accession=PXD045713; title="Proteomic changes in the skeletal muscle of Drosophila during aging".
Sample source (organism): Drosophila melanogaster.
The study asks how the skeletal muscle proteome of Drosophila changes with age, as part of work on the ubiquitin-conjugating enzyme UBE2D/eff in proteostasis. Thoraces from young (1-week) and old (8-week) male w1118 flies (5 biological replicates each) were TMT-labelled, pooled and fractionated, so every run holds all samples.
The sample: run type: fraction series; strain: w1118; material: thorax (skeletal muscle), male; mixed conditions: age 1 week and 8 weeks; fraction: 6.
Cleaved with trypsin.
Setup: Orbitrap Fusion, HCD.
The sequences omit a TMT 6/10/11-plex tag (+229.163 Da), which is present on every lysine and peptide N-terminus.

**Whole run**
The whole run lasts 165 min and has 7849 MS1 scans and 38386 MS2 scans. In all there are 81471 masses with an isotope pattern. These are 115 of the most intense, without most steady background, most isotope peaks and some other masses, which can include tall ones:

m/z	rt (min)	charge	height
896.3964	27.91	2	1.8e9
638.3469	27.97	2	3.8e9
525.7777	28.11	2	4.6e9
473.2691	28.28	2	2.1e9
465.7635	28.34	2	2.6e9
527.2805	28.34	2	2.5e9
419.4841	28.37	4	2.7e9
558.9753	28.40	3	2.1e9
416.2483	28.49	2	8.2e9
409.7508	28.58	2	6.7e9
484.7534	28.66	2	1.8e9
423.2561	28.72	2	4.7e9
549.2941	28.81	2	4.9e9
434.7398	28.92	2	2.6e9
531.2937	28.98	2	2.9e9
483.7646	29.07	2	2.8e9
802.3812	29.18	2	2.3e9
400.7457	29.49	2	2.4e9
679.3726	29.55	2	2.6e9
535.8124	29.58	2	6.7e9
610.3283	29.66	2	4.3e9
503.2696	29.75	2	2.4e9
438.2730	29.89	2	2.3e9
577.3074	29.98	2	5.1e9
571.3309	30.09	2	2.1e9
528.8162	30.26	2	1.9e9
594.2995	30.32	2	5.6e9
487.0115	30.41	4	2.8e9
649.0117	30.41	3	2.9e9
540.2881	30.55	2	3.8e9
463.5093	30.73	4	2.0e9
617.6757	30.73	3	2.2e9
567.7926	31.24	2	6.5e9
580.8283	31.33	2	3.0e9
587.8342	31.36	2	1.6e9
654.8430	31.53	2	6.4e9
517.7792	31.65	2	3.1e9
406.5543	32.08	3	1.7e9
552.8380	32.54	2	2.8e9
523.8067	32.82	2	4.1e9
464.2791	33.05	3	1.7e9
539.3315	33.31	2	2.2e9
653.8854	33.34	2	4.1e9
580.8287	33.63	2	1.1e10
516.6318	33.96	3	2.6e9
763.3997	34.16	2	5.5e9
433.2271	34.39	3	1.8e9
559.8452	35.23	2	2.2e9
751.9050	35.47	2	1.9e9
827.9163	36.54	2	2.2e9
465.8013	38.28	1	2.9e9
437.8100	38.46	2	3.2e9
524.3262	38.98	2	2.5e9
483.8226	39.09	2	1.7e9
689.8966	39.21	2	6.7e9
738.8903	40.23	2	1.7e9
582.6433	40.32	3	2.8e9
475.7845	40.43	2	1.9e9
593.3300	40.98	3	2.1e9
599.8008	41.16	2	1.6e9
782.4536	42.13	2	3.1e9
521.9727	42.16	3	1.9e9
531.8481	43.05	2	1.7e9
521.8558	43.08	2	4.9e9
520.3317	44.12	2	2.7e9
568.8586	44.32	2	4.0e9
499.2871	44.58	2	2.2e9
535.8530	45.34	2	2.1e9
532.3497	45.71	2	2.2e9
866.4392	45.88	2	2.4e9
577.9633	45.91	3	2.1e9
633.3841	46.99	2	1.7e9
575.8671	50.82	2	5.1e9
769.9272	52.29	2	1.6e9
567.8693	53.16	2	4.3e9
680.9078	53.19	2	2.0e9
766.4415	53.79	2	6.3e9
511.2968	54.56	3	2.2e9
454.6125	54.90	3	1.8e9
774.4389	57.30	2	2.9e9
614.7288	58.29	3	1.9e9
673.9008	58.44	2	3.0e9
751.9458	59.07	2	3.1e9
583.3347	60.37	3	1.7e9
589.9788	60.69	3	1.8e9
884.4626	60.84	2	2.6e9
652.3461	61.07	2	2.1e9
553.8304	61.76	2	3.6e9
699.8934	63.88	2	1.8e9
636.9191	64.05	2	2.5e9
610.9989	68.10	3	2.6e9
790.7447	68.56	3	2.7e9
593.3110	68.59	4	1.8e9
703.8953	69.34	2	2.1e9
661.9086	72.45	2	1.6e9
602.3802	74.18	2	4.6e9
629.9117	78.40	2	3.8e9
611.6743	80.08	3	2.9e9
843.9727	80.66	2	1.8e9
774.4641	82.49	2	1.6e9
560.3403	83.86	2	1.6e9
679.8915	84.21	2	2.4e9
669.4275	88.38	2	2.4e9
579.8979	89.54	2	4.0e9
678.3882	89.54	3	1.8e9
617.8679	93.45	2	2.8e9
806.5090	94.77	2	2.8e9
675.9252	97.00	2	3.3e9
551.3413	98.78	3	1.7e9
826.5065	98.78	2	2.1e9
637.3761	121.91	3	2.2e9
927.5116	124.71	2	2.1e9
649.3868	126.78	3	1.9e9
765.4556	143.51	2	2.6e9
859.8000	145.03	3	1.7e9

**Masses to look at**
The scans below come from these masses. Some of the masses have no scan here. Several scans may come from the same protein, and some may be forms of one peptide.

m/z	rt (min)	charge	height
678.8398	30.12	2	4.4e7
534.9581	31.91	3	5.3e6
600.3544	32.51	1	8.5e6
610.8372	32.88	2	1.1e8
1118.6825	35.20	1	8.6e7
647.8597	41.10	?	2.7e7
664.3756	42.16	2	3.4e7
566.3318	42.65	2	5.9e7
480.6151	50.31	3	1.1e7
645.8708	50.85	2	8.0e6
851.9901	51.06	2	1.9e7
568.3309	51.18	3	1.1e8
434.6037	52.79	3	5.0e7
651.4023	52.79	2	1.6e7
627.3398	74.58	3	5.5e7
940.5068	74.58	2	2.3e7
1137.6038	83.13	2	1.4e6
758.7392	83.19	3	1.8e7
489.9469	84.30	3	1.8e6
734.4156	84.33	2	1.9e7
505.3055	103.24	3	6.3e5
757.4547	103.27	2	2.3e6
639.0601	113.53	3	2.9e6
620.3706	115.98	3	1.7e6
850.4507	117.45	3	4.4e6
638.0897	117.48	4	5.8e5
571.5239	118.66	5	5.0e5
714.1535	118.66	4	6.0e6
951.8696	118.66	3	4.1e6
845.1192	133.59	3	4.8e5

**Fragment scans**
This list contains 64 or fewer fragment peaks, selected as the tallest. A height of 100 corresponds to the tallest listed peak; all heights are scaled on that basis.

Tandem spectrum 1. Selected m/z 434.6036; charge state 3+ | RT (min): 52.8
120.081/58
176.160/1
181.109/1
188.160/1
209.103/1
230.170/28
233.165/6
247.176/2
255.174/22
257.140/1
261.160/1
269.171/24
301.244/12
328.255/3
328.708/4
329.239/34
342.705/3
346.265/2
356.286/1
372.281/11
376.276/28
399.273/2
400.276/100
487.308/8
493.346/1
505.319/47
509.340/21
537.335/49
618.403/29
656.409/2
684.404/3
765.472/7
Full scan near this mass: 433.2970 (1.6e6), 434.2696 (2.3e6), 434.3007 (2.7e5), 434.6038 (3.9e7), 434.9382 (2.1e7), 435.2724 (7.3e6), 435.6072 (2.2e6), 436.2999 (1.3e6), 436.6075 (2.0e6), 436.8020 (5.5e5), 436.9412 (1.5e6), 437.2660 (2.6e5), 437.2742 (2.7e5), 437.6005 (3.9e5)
Marked peaks: y1 376.276, y2 505.319, y3 618.403, y4 765.472, b1 329.239, b2 400.276, b3 537.335, b3^2 269.171, b4 684.404, b4^2 342.705, y2-H2O 487.308, a1 301.244, a2 372.281, a3 509.340, a4 656.409, int(AH-CO) 181.109, int(AH) 209.103, int(FL-CO) 233.165, int(FL) 261.160, imm(F) 120.081, cleaved tag 230.170
Leading candidate: VAHFLEK
Posterior probability: 99%

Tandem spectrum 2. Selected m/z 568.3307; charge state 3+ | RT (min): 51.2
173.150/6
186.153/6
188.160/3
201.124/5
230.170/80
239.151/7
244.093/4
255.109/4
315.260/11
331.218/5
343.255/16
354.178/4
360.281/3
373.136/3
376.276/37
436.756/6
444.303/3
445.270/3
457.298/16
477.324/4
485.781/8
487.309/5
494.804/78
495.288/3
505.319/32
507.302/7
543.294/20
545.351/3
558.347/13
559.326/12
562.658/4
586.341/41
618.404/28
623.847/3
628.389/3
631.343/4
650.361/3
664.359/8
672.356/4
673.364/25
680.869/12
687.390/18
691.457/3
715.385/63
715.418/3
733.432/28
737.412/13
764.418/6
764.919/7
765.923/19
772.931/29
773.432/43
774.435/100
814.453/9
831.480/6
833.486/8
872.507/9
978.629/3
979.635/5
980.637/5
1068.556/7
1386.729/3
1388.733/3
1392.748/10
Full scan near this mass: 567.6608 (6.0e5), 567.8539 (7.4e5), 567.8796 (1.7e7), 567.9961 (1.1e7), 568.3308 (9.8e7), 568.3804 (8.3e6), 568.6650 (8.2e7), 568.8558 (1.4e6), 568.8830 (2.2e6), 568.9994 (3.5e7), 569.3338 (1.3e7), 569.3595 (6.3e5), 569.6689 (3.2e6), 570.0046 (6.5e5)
Marked peaks: y1 376.276, y2 505.319, y3 618.404, y4 733.432, y5^2 445.270, y6^2 494.804, y7^2 559.326, y8^2 623.847, y9^2 680.869, b1 343.255, b2 457.298, b3 586.341, b4 715.385, b5 814.453, b6^2 485.781, b7^2 543.294, b9^2 664.359, y2-H2O 487.309, y4-H2O 715.418, y5-NH3 872.507, y5-NH3^2 436.756, y9-NH3^2 672.356, b7-NH3 1068.556, a1 315.260, a3 558.347, a4 687.390, prec-NH3^3 562.658, int(NE) 244.093, int(NEE) 373.136, cleaved tag 230.170
Leading candidate: LNEEVRDLEK
Posterior probability: 99%

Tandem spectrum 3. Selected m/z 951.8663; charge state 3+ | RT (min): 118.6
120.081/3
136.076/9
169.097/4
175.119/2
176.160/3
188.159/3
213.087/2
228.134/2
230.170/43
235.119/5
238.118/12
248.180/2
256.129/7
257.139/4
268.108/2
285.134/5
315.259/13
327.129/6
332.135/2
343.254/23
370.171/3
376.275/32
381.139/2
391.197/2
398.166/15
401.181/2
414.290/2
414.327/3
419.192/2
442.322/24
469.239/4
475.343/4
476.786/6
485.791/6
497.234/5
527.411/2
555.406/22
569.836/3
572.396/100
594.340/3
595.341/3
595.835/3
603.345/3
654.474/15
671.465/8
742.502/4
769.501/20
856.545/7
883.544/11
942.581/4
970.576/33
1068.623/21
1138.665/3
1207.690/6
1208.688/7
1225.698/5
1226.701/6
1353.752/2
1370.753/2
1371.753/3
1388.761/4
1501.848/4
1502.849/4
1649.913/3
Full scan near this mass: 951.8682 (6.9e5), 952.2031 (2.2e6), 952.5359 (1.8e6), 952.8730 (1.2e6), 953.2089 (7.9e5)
Marked peaks: y1 376.275, y2 475.343, y3 572.396, y4 671.465, y5 742.502, y6 856.545, y8 1068.623, y9^2 603.345, b1 343.254, b2 442.322, b3 555.406, b4 654.474, b5 769.501, b6 883.544, b7 970.576, b9 1138.665, b10 1225.698, b11 1388.761, b12 1501.848, y9-H2O^2 594.340, b10-H2O 1207.690, b11-H2O 1370.753, a1 315.259, a2 414.327, a3 527.411, a7 942.581, int(PA) 169.097, int(PD) 213.087, int(HP) 235.119, int(SPA-H2O) 238.118, int(SPA) 256.129, int(FH-CO) 257.139, int(FH) 285.134, int(PDN) 327.129, int(NSPA) 370.171, int(PDNA) 398.166, int(PASY) 419.192, int(PDNAV) 497.234, imm(F) 120.081, imm(Y) 136.076, cleaved tag 230.170, b10-H2O+i 1208.688, b10+i 1226.701, b11-H2O+i 1371.753, b12+i 1502.849
Leading candidate: IVIVDNSPASYIFHPDNAVPVK
Posterior probability: 99%

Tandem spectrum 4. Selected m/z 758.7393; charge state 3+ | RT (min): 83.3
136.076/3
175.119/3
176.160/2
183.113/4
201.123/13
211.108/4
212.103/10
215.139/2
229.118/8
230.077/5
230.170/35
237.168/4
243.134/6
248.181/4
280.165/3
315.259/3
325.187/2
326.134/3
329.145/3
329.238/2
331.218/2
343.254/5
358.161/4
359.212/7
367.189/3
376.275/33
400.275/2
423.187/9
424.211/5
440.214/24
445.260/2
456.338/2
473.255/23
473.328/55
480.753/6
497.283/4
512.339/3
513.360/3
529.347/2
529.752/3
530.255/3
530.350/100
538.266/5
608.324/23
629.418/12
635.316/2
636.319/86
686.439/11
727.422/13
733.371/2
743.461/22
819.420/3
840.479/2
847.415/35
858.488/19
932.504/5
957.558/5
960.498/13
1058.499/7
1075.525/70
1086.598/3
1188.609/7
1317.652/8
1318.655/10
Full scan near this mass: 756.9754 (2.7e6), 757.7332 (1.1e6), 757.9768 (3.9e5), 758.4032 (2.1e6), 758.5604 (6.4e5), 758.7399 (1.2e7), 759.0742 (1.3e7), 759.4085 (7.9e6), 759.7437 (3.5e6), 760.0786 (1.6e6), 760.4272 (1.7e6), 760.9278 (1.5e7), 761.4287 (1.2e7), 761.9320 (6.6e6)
Marked peaks: y1 376.275, y2 473.328, y2^2 237.168, y3 530.350, y4 629.418, y5 686.439, y6 743.461, y7 858.488, y8 957.558, y9 1086.598, b1 359.212, b2 473.255, b3 636.319, b4 733.371, b5 847.415, b6 960.498, b7 1075.525, b8 1188.609, b9 1317.652, y3-H2O 512.339, y7-H2O 840.479, b7-NH3 1058.499, a1 331.218, a2 445.260, a3 608.324, a5 819.420, a6 932.504, int(LD-CO) 201.123, int(PN) 212.103, int(IE-CO) 215.139, int(LD) 229.118, int(DGG) 230.077, int(IE) 243.134, int(PNL) 325.187, int(VDGG) 329.145, int(DIE) 358.161, int(PNLD) 440.214, imm(Y) 136.076, cleaved tag 230.170, b9+i 1318.655
Leading candidate: ENYPNLDIEVDGGVGPK
Posterior probability: 99%

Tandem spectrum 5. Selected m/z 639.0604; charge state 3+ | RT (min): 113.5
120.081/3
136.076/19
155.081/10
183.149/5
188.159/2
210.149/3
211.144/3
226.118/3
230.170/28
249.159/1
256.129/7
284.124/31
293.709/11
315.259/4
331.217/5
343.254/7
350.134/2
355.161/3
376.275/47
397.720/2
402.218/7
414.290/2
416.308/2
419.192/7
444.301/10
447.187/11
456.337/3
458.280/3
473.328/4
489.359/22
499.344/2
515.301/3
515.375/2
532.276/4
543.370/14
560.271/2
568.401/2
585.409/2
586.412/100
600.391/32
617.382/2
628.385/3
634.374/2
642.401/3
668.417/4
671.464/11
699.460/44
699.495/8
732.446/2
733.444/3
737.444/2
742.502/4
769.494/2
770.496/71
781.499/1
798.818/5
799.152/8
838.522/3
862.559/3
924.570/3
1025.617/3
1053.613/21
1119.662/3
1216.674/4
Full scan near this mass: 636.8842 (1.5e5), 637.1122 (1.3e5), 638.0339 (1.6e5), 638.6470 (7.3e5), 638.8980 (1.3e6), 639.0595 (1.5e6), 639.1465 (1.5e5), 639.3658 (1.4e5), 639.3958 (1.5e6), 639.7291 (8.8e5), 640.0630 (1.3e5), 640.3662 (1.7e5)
Marked peaks: y1 376.275, y2 489.359, y3 586.412, y3^2 293.709, y4 699.495, y5 862.559, b1 331.217, b2 444.301, b3 543.370, b4 600.391, b5 699.460, b6 770.496, b8 924.570, b9 1053.613, b10 1216.674, y3-H2O 568.401, a2 416.308, a3 515.375, a5 671.464, a6 742.502, a9 1025.617, int(PG) 155.081, int(LP-CO) 183.149, int(LP) 211.144, int(APG) 226.118, int(PGE) 284.124, int(GEY) 350.134, int(APGE) 355.161, int(PGEY) 447.187, int(PGEYL) 560.271, imm(Y) 136.076, cleaved tag 230.170
Leading candidate: TLVGVAPGEYLPLK
Posterior probability: 99%

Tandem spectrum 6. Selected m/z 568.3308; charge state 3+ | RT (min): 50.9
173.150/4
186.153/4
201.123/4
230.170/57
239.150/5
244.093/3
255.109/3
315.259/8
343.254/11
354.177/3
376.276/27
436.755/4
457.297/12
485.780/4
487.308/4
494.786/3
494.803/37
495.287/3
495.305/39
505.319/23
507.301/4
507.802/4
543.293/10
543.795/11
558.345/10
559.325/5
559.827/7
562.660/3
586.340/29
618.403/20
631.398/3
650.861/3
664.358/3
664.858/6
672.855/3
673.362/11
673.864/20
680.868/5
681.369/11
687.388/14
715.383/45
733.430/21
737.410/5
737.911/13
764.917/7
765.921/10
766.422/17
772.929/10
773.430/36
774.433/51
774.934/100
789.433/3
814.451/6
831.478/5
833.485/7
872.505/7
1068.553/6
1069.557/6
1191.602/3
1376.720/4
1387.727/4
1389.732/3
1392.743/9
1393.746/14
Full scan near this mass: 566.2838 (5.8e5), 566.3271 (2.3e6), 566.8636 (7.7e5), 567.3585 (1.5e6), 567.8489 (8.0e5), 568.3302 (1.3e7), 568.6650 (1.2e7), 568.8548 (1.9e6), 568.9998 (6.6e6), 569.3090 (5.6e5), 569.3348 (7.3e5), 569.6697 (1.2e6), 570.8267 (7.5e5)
Same precursor as scan 2 and at about the same time. Shared peaks include scan 2's b9^2, y1, y2, y3, y4, y6^2, y7^2 and y9^2.
Marked peaks: y1 376.276, y2 505.319, y3 618.403, y4 733.430, y6^2 494.803, y7^2 559.325, y9^2 680.868, b1 343.254, b2 457.297, b3 586.340, b4 715.383, b5 814.451, b6^2 485.780, b7^2 543.293, b9^2 664.358, y2-H2O 487.308, y5-NH3 872.505, y5-NH3^2 436.755, b7-NH3 1068.553, a1 315.259, a3 558.345, a4 687.388, prec-NH3^3 562.660, cleaved tag 230.170, y6^2+i 495.305, b7^2+i 543.795, y7^2+i 559.827, b7-NH3+i 1069.557
Leading candidate: LNEEVRDLEK
Posterior probability: 99%

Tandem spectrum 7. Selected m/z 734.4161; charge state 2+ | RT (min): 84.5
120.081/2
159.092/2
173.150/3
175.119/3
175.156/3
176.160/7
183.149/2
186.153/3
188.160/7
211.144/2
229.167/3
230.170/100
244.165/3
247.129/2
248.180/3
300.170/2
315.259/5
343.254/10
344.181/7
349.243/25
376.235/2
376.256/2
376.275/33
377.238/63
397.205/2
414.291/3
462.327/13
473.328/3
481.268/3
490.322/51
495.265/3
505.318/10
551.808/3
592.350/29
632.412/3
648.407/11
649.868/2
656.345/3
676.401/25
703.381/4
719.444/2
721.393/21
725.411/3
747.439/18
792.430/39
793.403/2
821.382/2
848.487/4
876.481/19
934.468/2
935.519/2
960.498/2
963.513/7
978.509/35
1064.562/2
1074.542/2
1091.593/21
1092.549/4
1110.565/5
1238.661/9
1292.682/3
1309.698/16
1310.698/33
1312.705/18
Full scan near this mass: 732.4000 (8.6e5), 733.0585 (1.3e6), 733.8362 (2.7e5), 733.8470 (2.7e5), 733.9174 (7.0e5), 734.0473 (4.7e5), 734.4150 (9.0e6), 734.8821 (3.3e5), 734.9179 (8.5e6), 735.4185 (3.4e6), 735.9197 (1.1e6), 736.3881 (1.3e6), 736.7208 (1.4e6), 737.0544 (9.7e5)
Marked peaks: y1 376.275, y2 505.318, y3 592.350, y4 721.393, y5 792.430, y6 978.509, y7 1091.593, b1 377.238, b2 490.322, b3 676.401, b4 747.439, b5 876.481, b6 963.513, b7 1092.549, y4-H2O 703.381, y6-H2O 960.498, b7-H2O 1074.542, a1 349.243, a2 462.327, a3 648.407, a4 719.444, a5 848.487, a6 935.519, a7 1064.562, prec-H2O^2 725.411, int(LW) 300.170, imm(F) 120.081, imm(W) 159.092, cleaved tag 230.170
Leading candidate: FLWAESEK
Posterior probability: 99%

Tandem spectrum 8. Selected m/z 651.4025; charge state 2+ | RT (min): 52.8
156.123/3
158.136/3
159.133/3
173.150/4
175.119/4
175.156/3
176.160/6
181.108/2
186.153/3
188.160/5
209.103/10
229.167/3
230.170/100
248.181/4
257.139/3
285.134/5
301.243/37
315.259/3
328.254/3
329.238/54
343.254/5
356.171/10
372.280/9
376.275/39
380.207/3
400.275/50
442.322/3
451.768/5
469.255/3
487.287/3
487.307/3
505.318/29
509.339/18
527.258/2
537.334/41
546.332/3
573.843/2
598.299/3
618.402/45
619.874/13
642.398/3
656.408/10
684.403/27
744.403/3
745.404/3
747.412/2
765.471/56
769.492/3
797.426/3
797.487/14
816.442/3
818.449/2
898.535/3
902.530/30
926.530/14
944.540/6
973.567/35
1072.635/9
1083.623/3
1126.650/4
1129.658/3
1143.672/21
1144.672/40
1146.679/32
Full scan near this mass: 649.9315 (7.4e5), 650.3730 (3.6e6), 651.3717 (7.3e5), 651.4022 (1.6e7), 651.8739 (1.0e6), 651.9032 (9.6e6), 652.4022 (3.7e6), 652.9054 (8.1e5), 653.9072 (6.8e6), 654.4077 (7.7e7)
The same neutral mass as scan 1, in a different charge state and at about the same time. Shared peaks include scan 1's b1, b2, b3, b4, y1, y2, y3 and y4.
Marked peaks: y1 376.275, y2 505.318, y3 618.402, y4 765.471, y5 902.530, y5^2 451.768, y6 973.567, y6^2 487.287, b1 329.238, b2 400.275, b3 537.334, b4 684.403, b5 797.487, b6 926.530, y2-H2O 487.307, a1 301.243, a2 372.280, a3 509.339, a4 656.408, a5 769.492, a6 898.535, prec-H2O^2 642.398, int(AH-CO) 181.108, int(AH) 209.103, int(HF-CO) 257.139, int(HF) 285.134, int(AHF) 356.171, int(AHFL) 469.255, int(HFLE) 527.258, cleaved tag 230.170
Leading candidate: VAHFLEK
Posterior probability: 99%

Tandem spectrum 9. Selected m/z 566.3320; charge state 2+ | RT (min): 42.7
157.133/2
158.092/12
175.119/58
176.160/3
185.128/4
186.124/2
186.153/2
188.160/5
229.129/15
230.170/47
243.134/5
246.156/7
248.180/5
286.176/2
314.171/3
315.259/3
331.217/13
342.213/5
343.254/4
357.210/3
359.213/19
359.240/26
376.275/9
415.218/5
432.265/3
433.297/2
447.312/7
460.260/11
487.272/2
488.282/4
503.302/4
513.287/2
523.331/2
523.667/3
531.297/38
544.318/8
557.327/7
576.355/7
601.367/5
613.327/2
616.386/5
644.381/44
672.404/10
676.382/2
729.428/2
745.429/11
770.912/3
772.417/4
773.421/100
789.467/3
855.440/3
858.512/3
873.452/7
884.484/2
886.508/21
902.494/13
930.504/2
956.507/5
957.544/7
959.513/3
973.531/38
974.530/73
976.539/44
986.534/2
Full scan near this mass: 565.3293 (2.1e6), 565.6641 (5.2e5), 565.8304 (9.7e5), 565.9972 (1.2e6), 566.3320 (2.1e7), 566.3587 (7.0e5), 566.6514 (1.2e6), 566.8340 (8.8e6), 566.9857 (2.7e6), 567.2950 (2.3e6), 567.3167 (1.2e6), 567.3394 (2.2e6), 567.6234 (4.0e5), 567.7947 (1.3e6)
Marked peaks: y1 175.119, y2 246.156, y3 359.240, y4 488.282, y5 601.367, y6 672.404, b1 359.213, b2 460.260, b3 531.297, b4 644.381, b5 773.421, b6 886.508, b7 957.544, y1-NH3 158.092, y2-NH3 229.129, y3-NH3 342.213, b3-H2O 513.287, a1 331.217, a2 432.265, a3 503.302, a4 616.386, a5 745.429, a6 858.512, prec-H2O^2 557.327, int(AL-CO) 157.133, int(AL) 185.128, int(LE) 243.134, int(TAL) 286.176, int(ALE) 314.171, int(TALE) 415.218, cleaved tag 230.170
Leading candidate: ETALEIAR
Posterior probability: 99%

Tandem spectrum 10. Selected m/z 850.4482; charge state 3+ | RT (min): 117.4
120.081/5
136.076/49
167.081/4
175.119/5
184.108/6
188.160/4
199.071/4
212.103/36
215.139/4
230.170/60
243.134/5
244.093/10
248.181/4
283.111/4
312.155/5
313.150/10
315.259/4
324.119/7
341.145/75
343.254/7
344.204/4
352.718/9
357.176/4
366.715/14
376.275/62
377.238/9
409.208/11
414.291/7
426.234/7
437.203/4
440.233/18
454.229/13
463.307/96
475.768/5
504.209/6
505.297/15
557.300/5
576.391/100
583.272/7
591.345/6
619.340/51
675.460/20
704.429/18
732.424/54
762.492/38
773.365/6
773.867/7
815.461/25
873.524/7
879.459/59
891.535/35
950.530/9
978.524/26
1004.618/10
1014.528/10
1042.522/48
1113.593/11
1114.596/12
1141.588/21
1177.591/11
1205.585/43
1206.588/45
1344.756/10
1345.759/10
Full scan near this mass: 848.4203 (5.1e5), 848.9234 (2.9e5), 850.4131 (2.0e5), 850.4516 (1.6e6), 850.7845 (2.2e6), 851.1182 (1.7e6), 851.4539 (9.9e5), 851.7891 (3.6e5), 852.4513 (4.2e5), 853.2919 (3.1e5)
Marked peaks: y1 376.275, y2 463.307, y3 576.391, y4 675.460, y5 762.492, y6 891.535, y7 1004.618, y10 1344.756, b1 377.238, b2 505.297, b3 619.340, b4 732.424, b5 879.459, b6 1042.522, b7 1205.585, y6-H2O 873.524, b5-CH4SO 815.461, b6-CH4SO 978.524, b7-CH4SO 1141.588, a3 591.345, a4 704.429, a6 1014.528, a7 1177.591, int(PN-CO) 184.108, int(PN) 212.103, int(EI-CO) 215.139, int(EI) 243.134, int(NE) 244.093, int(PNE) 341.145, int(NEI) 357.176, int(PNEI) 454.229, int(YPNE) 504.209, int(PNEIE) 583.272, imm(F) 120.081, imm(Y) 136.076, cleaved tag 230.170, b7+i 1206.588, y10+i 1345.759
Leading candidate: FQNIM[+15.9949]YYPNEIESVISK
Posterior probability: 99%

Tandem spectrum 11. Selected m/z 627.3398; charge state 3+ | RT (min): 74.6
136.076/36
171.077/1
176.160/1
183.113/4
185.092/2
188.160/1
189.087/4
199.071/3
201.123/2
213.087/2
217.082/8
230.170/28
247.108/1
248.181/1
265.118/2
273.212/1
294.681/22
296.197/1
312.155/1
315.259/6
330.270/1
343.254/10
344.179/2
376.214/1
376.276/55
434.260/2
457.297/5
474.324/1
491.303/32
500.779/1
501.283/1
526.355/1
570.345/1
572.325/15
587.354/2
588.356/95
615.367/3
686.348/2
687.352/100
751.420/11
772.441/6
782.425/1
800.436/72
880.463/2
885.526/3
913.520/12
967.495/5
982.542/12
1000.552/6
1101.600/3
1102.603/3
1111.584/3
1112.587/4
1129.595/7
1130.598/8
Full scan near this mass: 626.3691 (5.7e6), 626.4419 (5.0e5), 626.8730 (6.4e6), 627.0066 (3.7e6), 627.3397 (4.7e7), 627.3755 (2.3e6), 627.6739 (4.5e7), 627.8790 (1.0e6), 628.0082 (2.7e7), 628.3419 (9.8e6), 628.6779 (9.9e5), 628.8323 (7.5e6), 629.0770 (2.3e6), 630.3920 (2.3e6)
Marked peaks: y1 376.276, y2 491.303, y3 588.356, y3^2 294.681, y4 751.420, y4^2 376.214, y5 880.463, y6 967.495, b1 343.254, b2 457.297, b3 572.325, b4 687.352, b5 800.436, b6 913.520, b7 1000.552, b8 1129.595, y3-H2O 570.345, b5-H2O 782.425, b7-H2O 982.542, b8-H2O 1111.584, a1 315.259, a5 772.441, a6 885.526, a8 1101.600, int(IS-H2O) 183.113, int(PD-CO) 185.092, int(SE-CO) 189.087, int(SE-H2O) 199.071, int(IS) 201.123, int(PD) 213.087, int(SE) 217.082, imm(Y) 136.076, cleaved tag 230.170, a8+i 1102.603, b8-H2O+i 1112.587, b8+i 1130.598
Leading candidate: INDDLISEYPDK
Posterior probability: 99%

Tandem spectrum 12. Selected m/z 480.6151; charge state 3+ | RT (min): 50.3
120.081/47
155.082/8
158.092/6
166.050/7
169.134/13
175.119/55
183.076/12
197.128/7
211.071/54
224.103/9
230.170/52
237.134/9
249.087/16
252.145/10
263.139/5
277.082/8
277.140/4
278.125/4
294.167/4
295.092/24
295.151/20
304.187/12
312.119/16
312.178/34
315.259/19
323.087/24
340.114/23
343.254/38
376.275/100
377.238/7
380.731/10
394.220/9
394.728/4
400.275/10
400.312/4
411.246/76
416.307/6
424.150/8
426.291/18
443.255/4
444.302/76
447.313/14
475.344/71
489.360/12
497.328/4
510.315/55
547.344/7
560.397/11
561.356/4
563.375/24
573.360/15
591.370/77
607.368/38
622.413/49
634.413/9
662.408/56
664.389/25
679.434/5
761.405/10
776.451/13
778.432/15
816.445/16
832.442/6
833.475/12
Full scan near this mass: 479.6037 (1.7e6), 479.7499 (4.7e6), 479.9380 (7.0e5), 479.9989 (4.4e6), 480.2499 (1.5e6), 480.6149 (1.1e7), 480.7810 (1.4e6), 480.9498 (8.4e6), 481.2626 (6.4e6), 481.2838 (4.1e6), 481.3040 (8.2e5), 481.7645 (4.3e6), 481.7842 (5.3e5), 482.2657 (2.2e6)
Marked peaks: y1 175.119, y2 312.178, y3 411.246, y4 510.315, y5 607.368, y5^2 304.187, y6 664.389, y7 778.432, b1 343.254, b2 444.302, b3 591.370, b4 662.408, b5 776.451, b6 833.475, y1-NH3 158.092, y2-H2O 294.167, y2-NH3 295.151, y3-NH3 394.220, y7-NH3 761.405, y8-NH3 832.442, b2-H2O 426.291, b3-H2O 573.360, b6-NH3 816.445, a1 315.259, a2 416.307, a3 563.375, a4 634.413, int(GP) 155.082, int(PV-CO) 169.134, int(PV) 197.128, int(VH) 237.134, imm(F) 120.081, cleaved tag 230.170
Leading candidate: ITFANGPVVHR
Posterior probability: 99%

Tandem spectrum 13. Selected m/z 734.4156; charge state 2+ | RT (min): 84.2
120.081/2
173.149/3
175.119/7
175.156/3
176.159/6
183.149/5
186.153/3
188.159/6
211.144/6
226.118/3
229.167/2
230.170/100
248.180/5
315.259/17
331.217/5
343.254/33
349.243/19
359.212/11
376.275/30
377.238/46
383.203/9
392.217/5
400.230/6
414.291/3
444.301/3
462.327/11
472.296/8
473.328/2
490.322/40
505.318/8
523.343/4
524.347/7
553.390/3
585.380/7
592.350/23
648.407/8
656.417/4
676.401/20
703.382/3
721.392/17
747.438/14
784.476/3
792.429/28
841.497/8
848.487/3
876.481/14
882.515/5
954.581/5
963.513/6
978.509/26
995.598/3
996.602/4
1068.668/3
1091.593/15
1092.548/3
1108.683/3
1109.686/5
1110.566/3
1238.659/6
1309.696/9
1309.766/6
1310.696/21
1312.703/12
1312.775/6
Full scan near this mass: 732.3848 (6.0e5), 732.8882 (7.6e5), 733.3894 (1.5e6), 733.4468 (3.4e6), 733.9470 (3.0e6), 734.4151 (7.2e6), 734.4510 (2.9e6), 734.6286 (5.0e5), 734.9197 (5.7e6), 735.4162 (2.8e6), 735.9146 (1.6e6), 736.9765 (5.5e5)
Same precursor as scan 7 and at about the same time. Recurring here: that scan's b7, y1, y2, y3, y4, y5, y6 and y7.
Marked peaks: y1 376.275, y2 505.318, y3 592.350, y4 721.392, y5 792.429, y6 978.509, y7 1091.593, b1 377.238, b2 490.322, b3 676.401, b4 747.438, b5 876.481, b6 963.513, b7 1092.548, y4-H2O 703.382, a1 349.243, a2 462.327, a3 648.407, a5 848.487, imm(F) 120.081, cleaved tag 230.170
Leading candidate: FLWAESEK
Posterior probability: 99%

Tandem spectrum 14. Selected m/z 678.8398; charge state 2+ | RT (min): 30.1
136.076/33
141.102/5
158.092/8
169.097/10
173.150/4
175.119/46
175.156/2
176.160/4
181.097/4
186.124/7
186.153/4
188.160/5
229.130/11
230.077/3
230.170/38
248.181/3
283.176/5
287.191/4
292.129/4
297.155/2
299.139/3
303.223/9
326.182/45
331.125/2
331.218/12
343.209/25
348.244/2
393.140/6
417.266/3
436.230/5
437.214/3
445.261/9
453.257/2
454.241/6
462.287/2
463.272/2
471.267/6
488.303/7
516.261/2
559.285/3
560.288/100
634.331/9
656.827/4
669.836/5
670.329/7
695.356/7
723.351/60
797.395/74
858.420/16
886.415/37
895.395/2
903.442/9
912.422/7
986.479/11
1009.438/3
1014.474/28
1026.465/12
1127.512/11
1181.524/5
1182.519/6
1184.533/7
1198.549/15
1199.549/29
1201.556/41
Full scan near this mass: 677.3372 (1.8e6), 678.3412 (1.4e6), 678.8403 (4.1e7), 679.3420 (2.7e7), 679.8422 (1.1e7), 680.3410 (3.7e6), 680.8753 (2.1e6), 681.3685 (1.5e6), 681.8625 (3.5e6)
Marked peaks: y1 175.119, y3 343.209, y4 471.267, y5 634.331, y6 797.395, y7 912.422, y8 1026.465, b1 331.218, b2 445.261, b3 560.288, b4 723.351, b5 886.415, b6 1014.474, y1-NH3 158.092, y2-NH3 229.130, y3-NH3 326.182, y4-H2O 453.257, y4-NH3 454.241, y7-NH3 895.395, y8-NH3 1009.438, a1 303.223, a2 417.266, a4 695.356, a5 858.420, a6 986.479, prec-H2O^2 669.836, prec-NH3^2 670.329, int(PA-CO) 141.102, int(PA) 169.097, int(ND) 230.077, int(YQ) 292.129, int(QPA) 297.155, int(NDY) 393.140, imm(Y) 136.076, cleaved tag 230.170
Leading candidate: TNDYYQPAR
Posterior probability: 99%

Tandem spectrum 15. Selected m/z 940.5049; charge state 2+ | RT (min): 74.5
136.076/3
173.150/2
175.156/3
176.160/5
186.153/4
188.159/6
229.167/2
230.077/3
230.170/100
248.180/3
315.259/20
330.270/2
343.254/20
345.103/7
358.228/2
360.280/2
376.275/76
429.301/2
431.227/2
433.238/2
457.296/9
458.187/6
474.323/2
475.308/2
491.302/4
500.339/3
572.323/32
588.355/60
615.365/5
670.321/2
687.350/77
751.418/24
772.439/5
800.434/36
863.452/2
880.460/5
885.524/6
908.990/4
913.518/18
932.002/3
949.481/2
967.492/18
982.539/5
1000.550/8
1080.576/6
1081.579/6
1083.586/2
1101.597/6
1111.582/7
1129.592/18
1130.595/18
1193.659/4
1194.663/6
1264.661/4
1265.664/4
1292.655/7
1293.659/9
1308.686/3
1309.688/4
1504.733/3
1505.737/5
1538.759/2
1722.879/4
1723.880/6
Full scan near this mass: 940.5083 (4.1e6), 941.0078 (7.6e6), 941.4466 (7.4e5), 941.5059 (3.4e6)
The same neutral mass as scan 11, in a different charge state and at about the same time. Recurring here: that scan's b7, b8, y1, y2, y3, y4, y5 and y6.
Marked peaks: y1 376.275, y2 491.302, y3 588.355, y4 751.418, y5 880.460, y6 967.492, y7 1080.576, y8 1193.659, y9 1308.686, b1 343.254, b2 457.296, b3 572.323, b4 687.350, b5 800.434, b6 913.518, b7 1000.550, b8 1129.592, b9 1292.655, b11 1504.733, y6-H2O 949.481, b4-NH3 670.321, b7-H2O 982.539, b8-H2O 1111.582, a1 315.259, a2 429.301, a5 772.439, a6 885.524, a8 1101.597, a9 1264.661, int(ND) 230.077, int(NDD) 345.103, int(NDDL) 458.187, imm(Y) 136.076, cleaved tag 230.170, y7+i 1081.579, b8+i 1130.595, y8+i 1194.663, a9+i 1265.664, b9+i 1293.659, y9+i 1309.688
Leading candidate: INDDLISEYPDK
Posterior probability: 99%

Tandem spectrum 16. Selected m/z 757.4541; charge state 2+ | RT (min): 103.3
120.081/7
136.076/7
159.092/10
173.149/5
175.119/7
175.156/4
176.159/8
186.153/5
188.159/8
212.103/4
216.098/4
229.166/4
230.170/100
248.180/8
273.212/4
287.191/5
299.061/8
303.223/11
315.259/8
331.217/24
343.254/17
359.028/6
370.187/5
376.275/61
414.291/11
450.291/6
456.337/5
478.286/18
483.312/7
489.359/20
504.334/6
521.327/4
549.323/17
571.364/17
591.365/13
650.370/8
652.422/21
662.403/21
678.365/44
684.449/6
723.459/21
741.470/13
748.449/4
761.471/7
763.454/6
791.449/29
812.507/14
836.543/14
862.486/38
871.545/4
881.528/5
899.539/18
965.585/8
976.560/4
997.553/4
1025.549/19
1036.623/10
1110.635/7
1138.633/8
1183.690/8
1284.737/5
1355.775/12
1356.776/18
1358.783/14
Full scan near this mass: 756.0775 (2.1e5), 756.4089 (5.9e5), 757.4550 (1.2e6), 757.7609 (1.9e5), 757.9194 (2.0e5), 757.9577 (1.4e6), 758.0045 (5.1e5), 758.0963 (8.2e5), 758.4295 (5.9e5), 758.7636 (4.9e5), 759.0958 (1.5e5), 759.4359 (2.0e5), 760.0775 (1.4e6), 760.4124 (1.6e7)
Marked peaks: y1 376.275, y2 489.359, y3 652.422, y4 723.459, y5 836.543, y6 965.585, y7 1036.623, y8 1183.690, b1 331.217, b2 478.286, b3 549.323, b4 678.365, b5 791.449, b6 862.486, b7 1025.549, b8 1138.633, a1 303.223, a2 450.291, a3 521.327, a4 650.370, a5 763.454, a7 997.553, a8 1110.635, prec-H2O^2 748.449, imm(F) 120.081, imm(Y) 136.076, cleaved tag 230.170
Leading candidate: TFAELAYLK
Posterior probability: 99%

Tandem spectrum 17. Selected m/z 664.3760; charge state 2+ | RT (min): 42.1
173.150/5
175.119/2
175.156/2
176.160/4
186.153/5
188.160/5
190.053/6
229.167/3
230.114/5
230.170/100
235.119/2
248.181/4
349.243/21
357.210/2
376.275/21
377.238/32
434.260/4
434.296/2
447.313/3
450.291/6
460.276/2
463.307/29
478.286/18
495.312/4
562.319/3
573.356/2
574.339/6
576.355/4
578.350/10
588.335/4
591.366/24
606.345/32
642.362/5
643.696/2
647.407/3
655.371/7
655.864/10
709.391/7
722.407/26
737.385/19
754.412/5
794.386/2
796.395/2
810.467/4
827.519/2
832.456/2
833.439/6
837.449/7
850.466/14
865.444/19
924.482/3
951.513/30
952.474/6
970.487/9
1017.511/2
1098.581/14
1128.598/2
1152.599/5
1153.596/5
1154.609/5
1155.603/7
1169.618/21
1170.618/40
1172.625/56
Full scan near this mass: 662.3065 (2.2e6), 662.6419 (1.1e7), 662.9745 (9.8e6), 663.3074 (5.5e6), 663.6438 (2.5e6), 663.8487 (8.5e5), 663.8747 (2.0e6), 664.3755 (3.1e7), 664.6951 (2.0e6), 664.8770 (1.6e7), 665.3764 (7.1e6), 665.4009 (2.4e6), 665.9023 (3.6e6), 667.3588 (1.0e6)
Marked peaks: y1 376.275, y2 463.307, y3 591.366, y4 722.407, y5 850.466, y6 951.513, b1 377.238, b2 478.286, b3 606.345, b4 737.385, b5 865.444, b6 952.474, y3-H2O 573.356, y3-NH3 574.339, y5-H2O 832.456, y5-NH3 833.439, b2-H2O 460.276, b3-H2O 588.335, a1 349.243, a2 450.291, a3 578.350, a4 709.391, a5 837.449, a6 924.482, prec-H2O^2 655.371, prec-NH3^2 655.864, int(TQ) 230.114, cleaved tag 230.170
Leading candidate: FTQMQSK
Posterior probability: 99%

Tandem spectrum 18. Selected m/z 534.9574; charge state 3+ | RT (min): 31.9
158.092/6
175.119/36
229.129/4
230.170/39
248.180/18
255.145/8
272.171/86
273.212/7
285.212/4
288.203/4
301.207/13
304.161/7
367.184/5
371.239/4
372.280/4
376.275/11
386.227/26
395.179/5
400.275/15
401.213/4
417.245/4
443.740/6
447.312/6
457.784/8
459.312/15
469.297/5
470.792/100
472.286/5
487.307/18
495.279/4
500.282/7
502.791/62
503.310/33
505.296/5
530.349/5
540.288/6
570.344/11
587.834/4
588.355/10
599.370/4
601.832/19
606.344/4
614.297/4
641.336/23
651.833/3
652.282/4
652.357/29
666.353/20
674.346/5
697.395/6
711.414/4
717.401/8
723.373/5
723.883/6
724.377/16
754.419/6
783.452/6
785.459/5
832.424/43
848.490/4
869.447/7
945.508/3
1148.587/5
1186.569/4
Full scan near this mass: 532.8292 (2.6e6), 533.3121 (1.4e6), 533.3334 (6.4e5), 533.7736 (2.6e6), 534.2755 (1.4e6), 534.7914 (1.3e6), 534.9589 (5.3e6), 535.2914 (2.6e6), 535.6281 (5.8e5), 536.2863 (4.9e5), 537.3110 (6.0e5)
Marked peaks: y1 175.119, y2 272.171, y3 401.213, y6^2 386.227, y7^2 443.740, y11^2 651.833, b1 301.207, b2 400.275, b3 487.307, b4 588.355, b5 717.401, b6 832.424, b7 945.508, b9^2 601.832, b10^2 666.353, y1-NH3 158.092, y2-NH3 255.145, y4-NH3 540.288, y5-NH3 641.336, y6-NH3 754.419, y7-NH3 869.447, y10-NH3 1186.569, b3-H2O 469.297, b4-H2O 570.344, a1 273.212, a2 372.280, a3 459.312, int(ITR) 371.239, int(ITRE) 500.282, cleaved tag 230.170
Leading candidate: AVSTEDITREPR
Posterior probability: 99%

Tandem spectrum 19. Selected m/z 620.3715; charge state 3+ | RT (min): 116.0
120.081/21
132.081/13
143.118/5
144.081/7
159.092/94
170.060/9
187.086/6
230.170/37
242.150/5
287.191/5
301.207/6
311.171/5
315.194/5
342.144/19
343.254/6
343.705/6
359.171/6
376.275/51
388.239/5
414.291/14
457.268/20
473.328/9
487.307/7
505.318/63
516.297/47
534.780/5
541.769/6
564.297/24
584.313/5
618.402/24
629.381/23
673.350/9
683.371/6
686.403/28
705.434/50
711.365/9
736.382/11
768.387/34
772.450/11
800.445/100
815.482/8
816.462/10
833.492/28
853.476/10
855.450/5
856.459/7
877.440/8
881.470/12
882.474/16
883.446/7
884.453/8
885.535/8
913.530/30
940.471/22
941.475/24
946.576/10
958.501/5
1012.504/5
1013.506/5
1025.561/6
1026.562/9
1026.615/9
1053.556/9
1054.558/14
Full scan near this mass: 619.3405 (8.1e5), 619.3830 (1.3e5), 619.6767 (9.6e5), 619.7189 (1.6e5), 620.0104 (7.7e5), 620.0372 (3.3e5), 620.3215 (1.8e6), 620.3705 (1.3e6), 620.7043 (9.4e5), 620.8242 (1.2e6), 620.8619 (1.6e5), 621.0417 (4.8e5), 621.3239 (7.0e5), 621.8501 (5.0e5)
Marked peaks: y1 376.275, y2 505.318, y3 618.402, y4 705.434, y5 833.492, y6 946.576, b1 301.207, b2 388.239, b3 516.297, b4 629.381, b5 686.403, b6 800.445, b7 913.530, b8 1026.615, y2-H2O 487.307, y5-H2O 815.482, y5-NH3 816.462, a6 772.450, a7 885.535, int(QI) 242.150, cleaved tag 230.170
Leading candidate: ASQIGNILQSLEK
Posterior probability: 99%

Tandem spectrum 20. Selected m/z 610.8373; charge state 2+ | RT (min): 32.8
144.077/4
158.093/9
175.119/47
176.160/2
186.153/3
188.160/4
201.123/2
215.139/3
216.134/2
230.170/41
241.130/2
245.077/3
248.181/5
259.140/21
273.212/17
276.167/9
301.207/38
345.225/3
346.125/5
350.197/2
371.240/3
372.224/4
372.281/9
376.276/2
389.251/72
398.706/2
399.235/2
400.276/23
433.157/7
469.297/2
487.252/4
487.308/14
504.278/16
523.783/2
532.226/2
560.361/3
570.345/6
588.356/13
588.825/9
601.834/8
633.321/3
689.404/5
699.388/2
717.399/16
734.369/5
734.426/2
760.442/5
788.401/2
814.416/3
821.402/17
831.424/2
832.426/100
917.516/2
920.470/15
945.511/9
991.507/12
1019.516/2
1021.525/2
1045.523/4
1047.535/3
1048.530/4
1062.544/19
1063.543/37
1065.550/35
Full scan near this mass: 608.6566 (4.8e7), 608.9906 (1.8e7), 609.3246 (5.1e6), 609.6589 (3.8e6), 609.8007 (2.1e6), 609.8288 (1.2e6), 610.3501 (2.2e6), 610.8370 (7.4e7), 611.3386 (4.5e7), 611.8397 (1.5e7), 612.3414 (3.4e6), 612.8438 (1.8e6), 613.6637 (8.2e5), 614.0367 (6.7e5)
Relative to scan 18, the neutral mass is about 382.19 Da lighter. The peaks in common include scan 18's b1, b2, b3, b4, b5, b6, b7 and y1.
Marked peaks: y1 175.119, y2 276.167, y3 389.251, y4 504.278, y5 633.321, y6 734.369, y7 821.402, y8 920.470, b1 301.207, b2 400.276, b3 487.308, b4 588.356, b5 717.399, b6 832.426, b7 945.511, y1-NH3 158.093, y2-NH3 259.140, y3-H2O 371.240, y3-NH3 372.224, y4-NH3 487.252, b3-H2O 469.297, b4-H2O 570.345, b5-H2O 699.388, b6-H2O 814.416, a1 273.212, a2 372.281, a4 560.361, a5 689.404, a7 917.516, prec-H2O^2 601.834, int(IT) 215.139, int(ED) 245.077, int(TED) 346.125, int(STED) 433.157, cleaved tag 230.170
Leading candidate: AVSTEDITR
Posterior probability: 99%

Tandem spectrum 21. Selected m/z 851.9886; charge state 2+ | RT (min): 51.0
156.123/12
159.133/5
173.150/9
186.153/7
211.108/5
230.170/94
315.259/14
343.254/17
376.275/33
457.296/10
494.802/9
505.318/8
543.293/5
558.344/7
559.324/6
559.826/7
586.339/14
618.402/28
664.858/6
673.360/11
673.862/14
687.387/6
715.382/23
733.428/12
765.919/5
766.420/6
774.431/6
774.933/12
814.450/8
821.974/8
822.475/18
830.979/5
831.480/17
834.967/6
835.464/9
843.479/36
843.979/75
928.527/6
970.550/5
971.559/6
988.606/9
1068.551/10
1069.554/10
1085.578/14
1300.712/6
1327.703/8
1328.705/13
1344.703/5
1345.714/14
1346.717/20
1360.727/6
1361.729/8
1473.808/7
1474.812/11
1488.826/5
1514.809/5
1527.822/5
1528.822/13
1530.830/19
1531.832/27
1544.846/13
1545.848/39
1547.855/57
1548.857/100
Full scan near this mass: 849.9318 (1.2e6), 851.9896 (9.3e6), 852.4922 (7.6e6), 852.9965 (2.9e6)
The same neutral mass as scan 2, at another charge and at about the same time. Shared peaks include that scan's b5, b7^2, y1, y2, y3, y4, y6^2 and y7^2.
Marked peaks: y1 376.275, y2 505.318, y3 618.402, y4 733.428, y6 988.606, y6^2 494.802, y7^2 559.324, y9 1360.727, b1 343.254, b2 457.296, b3 586.339, b4 715.382, b5 814.450, b6 970.550, b7 1085.578, b7^2 543.293, b9 1327.703, b7-NH3 1068.551, a1 315.259, a3 558.344, a4 687.387, prec-NH3^2 843.479, cleaved tag 230.170, y7^2+i 559.826, b6+i 971.559, b7-NH3+i 1069.554, b9+i 1328.705, y9+i 1361.729
Leading candidate: LNEEVRDLEK
Posterior probability: 99%

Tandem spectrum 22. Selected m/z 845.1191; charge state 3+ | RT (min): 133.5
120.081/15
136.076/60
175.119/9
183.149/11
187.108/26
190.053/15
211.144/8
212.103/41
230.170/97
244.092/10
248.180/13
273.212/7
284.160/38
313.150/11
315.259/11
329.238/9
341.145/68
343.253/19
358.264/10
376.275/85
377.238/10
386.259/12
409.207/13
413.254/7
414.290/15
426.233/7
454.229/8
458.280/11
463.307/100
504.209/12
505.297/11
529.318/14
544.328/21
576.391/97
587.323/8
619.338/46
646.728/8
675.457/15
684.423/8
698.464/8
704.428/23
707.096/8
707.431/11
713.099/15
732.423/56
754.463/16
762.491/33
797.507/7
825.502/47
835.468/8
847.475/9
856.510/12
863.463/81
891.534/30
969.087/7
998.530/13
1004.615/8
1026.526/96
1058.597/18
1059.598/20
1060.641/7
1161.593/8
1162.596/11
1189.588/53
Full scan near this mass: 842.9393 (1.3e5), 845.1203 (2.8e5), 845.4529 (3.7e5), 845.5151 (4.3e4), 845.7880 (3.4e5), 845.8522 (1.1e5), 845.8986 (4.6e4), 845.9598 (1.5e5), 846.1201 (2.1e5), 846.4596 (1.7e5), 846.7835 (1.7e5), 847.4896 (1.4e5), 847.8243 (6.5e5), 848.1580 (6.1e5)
Compared with scan 10, this peptide measures about 15.99 Da lighter. Shared peaks include that scan's b4, y1, y2, y3, y4, y5, y6 and y7. Shifted by that mass: scan 10's b5 to 863.463, b6 to 1026.526, b7 to 1189.588.
Marked peaks: y1 376.275, y2 463.307, y3 576.391, y4 675.457, y5 762.491, y6 891.534, y7 1004.615, b1 377.238, b2 505.297, b3 619.338, b4 732.423, b5 863.463, b6 1026.526, b7 1189.588, y1-H2O 358.264, a4 704.428, a5 835.468, a6 998.530, a7 1161.593, int(SV) 187.108, int(PN) 212.103, int(NE) 244.092, int(PNE) 341.145, int(PNEI) 454.229, int(YPNE) 504.209, imm(F) 120.081, imm(Y) 136.076, cleaved tag 230.170, a7+i 1162.596
Leading candidate: FQNIMYYPNEIESVISK
Posterior probability: 99%

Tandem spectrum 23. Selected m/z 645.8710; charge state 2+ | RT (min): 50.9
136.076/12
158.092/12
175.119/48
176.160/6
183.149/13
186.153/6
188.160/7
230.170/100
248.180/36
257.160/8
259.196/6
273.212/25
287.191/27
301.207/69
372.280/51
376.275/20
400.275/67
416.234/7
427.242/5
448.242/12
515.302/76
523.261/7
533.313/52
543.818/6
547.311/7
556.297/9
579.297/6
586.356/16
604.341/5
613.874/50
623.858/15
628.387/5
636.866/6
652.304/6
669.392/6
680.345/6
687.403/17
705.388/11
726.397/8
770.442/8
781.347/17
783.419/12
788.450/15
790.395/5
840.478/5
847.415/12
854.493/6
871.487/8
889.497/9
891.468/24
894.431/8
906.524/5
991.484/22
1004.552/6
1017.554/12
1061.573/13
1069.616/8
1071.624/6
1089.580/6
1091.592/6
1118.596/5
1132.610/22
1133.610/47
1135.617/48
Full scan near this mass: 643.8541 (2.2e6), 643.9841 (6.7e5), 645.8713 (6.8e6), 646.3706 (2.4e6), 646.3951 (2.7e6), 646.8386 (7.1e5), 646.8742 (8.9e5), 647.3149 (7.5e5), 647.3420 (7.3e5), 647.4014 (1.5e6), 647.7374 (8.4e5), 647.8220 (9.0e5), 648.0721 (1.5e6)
Marked peaks: y1 175.119, y5 604.341, y6 705.388, y7 891.468, y8 1004.552, b1 287.191, b2 400.275, b3 586.356, b4 687.403, b5 788.450, b6 889.497, b7 1017.554, y1-NH3 158.092, y2-NH3 257.160, b4-H2O 669.392, b5-H2O 770.442, b6-H2O 871.487, a1 259.196, a2 372.280, prec-H2O^2 636.866, cleaved tag 230.170
Leading candidate: GIWTTTQVR
Posterior probability: 99%
Another precursor seems to contribute: AM[+15.9949]VQDGVPIEEAYNR (3+), giving b2 448.242, y4 523.261, b3 547.311, y5 652.304, y6 781.347, b5 790.395, b6 847.415, y7 894.431, y8 991.484

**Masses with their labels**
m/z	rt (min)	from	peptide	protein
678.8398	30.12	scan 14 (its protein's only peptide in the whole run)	TNDYYQPAR	cher (rests on one peptide)
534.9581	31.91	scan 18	AVSTEDITREPR	dlg1
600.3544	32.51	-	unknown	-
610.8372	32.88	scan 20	AVSTEDITR	dlg1
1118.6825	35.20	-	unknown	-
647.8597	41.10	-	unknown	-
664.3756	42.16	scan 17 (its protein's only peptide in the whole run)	FTQMQSK	RE74585p (Q9VN39) (rests on one peptide)
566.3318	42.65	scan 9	ETALEIAR	NADP-retinol dehydrogenase (C1C590)
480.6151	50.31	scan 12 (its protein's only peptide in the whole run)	ITFANGPVVHR	Hrd3 (rests on one peptide)
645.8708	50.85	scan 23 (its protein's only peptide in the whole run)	GIWTTTQVR	VGlut2 (rests on one peptide)
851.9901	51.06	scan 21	LNEEVRDLEK	Tm2
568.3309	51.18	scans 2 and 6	LNEEVRDLEK	Tm2
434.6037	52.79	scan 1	VAHFLEK	beta'COP
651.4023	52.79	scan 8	VAHFLEK	beta'COP
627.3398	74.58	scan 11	INDDLISEYPDK	dlg1
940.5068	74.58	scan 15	INDDLISEYPDK	dlg1
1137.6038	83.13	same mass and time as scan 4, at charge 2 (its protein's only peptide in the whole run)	ENYPNLDIEVDGGVGPK	Rpe (rests on one peptide)
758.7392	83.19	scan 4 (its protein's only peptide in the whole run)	ENYPNLDIEVDGGVGPK	Rpe (rests on one peptide)
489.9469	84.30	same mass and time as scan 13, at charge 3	FLWAESEK	NADP-retinol dehydrogenase (C1C590)
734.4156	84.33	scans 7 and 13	FLWAESEK	NADP-retinol dehydrogenase (C1C590)
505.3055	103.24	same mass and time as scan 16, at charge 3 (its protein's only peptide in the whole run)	TFAELAYLK	Lerp (rests on one peptide)
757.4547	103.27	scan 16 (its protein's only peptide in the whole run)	TFAELAYLK	Lerp (rests on one peptide)
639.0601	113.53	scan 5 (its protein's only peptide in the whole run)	TLVGVAPGEYLPLK	Cdep (rests on one peptide)
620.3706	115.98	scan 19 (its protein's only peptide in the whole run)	ASQIGNILQSLEK	RUFY1 (rests on one peptide)
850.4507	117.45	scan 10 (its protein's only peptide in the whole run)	FQNIM[+15.9949]YYPNEIESVISK	Acsx3 (rests on one peptide)
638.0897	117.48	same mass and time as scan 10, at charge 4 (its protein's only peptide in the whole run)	FQNIM[+15.9949]YYPNEIESVISK	Acsx3 (rests on one peptide)
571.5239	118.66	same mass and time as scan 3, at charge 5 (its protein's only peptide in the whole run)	IVIVDNSPASYIFHPDNAVPVK	hzg (rests on one peptide)
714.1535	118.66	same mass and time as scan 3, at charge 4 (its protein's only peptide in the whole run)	IVIVDNSPASYIFHPDNAVPVK	hzg (rests on one peptide)
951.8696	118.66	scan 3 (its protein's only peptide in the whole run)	IVIVDNSPASYIFHPDNAVPVK	hzg (rests on one peptide)
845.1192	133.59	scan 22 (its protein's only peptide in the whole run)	FQNIMYYPNEIESVISK	Acsx3 (rests on one peptide)

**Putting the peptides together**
- Scans 7, 9 and 13: 2 peptides of NADP-retinol dehydrogenase (CG2064-RA, C1C590). These scans cover residues 77-84 and 331-338 of its 349 residues.
- Scans 11, 15, 18 and 20: 3 peptides of Disks large 1 tumor suppressor protein (dlg1, P31007). These scans cover residues 494-505 and 793-804 of its 970 residues.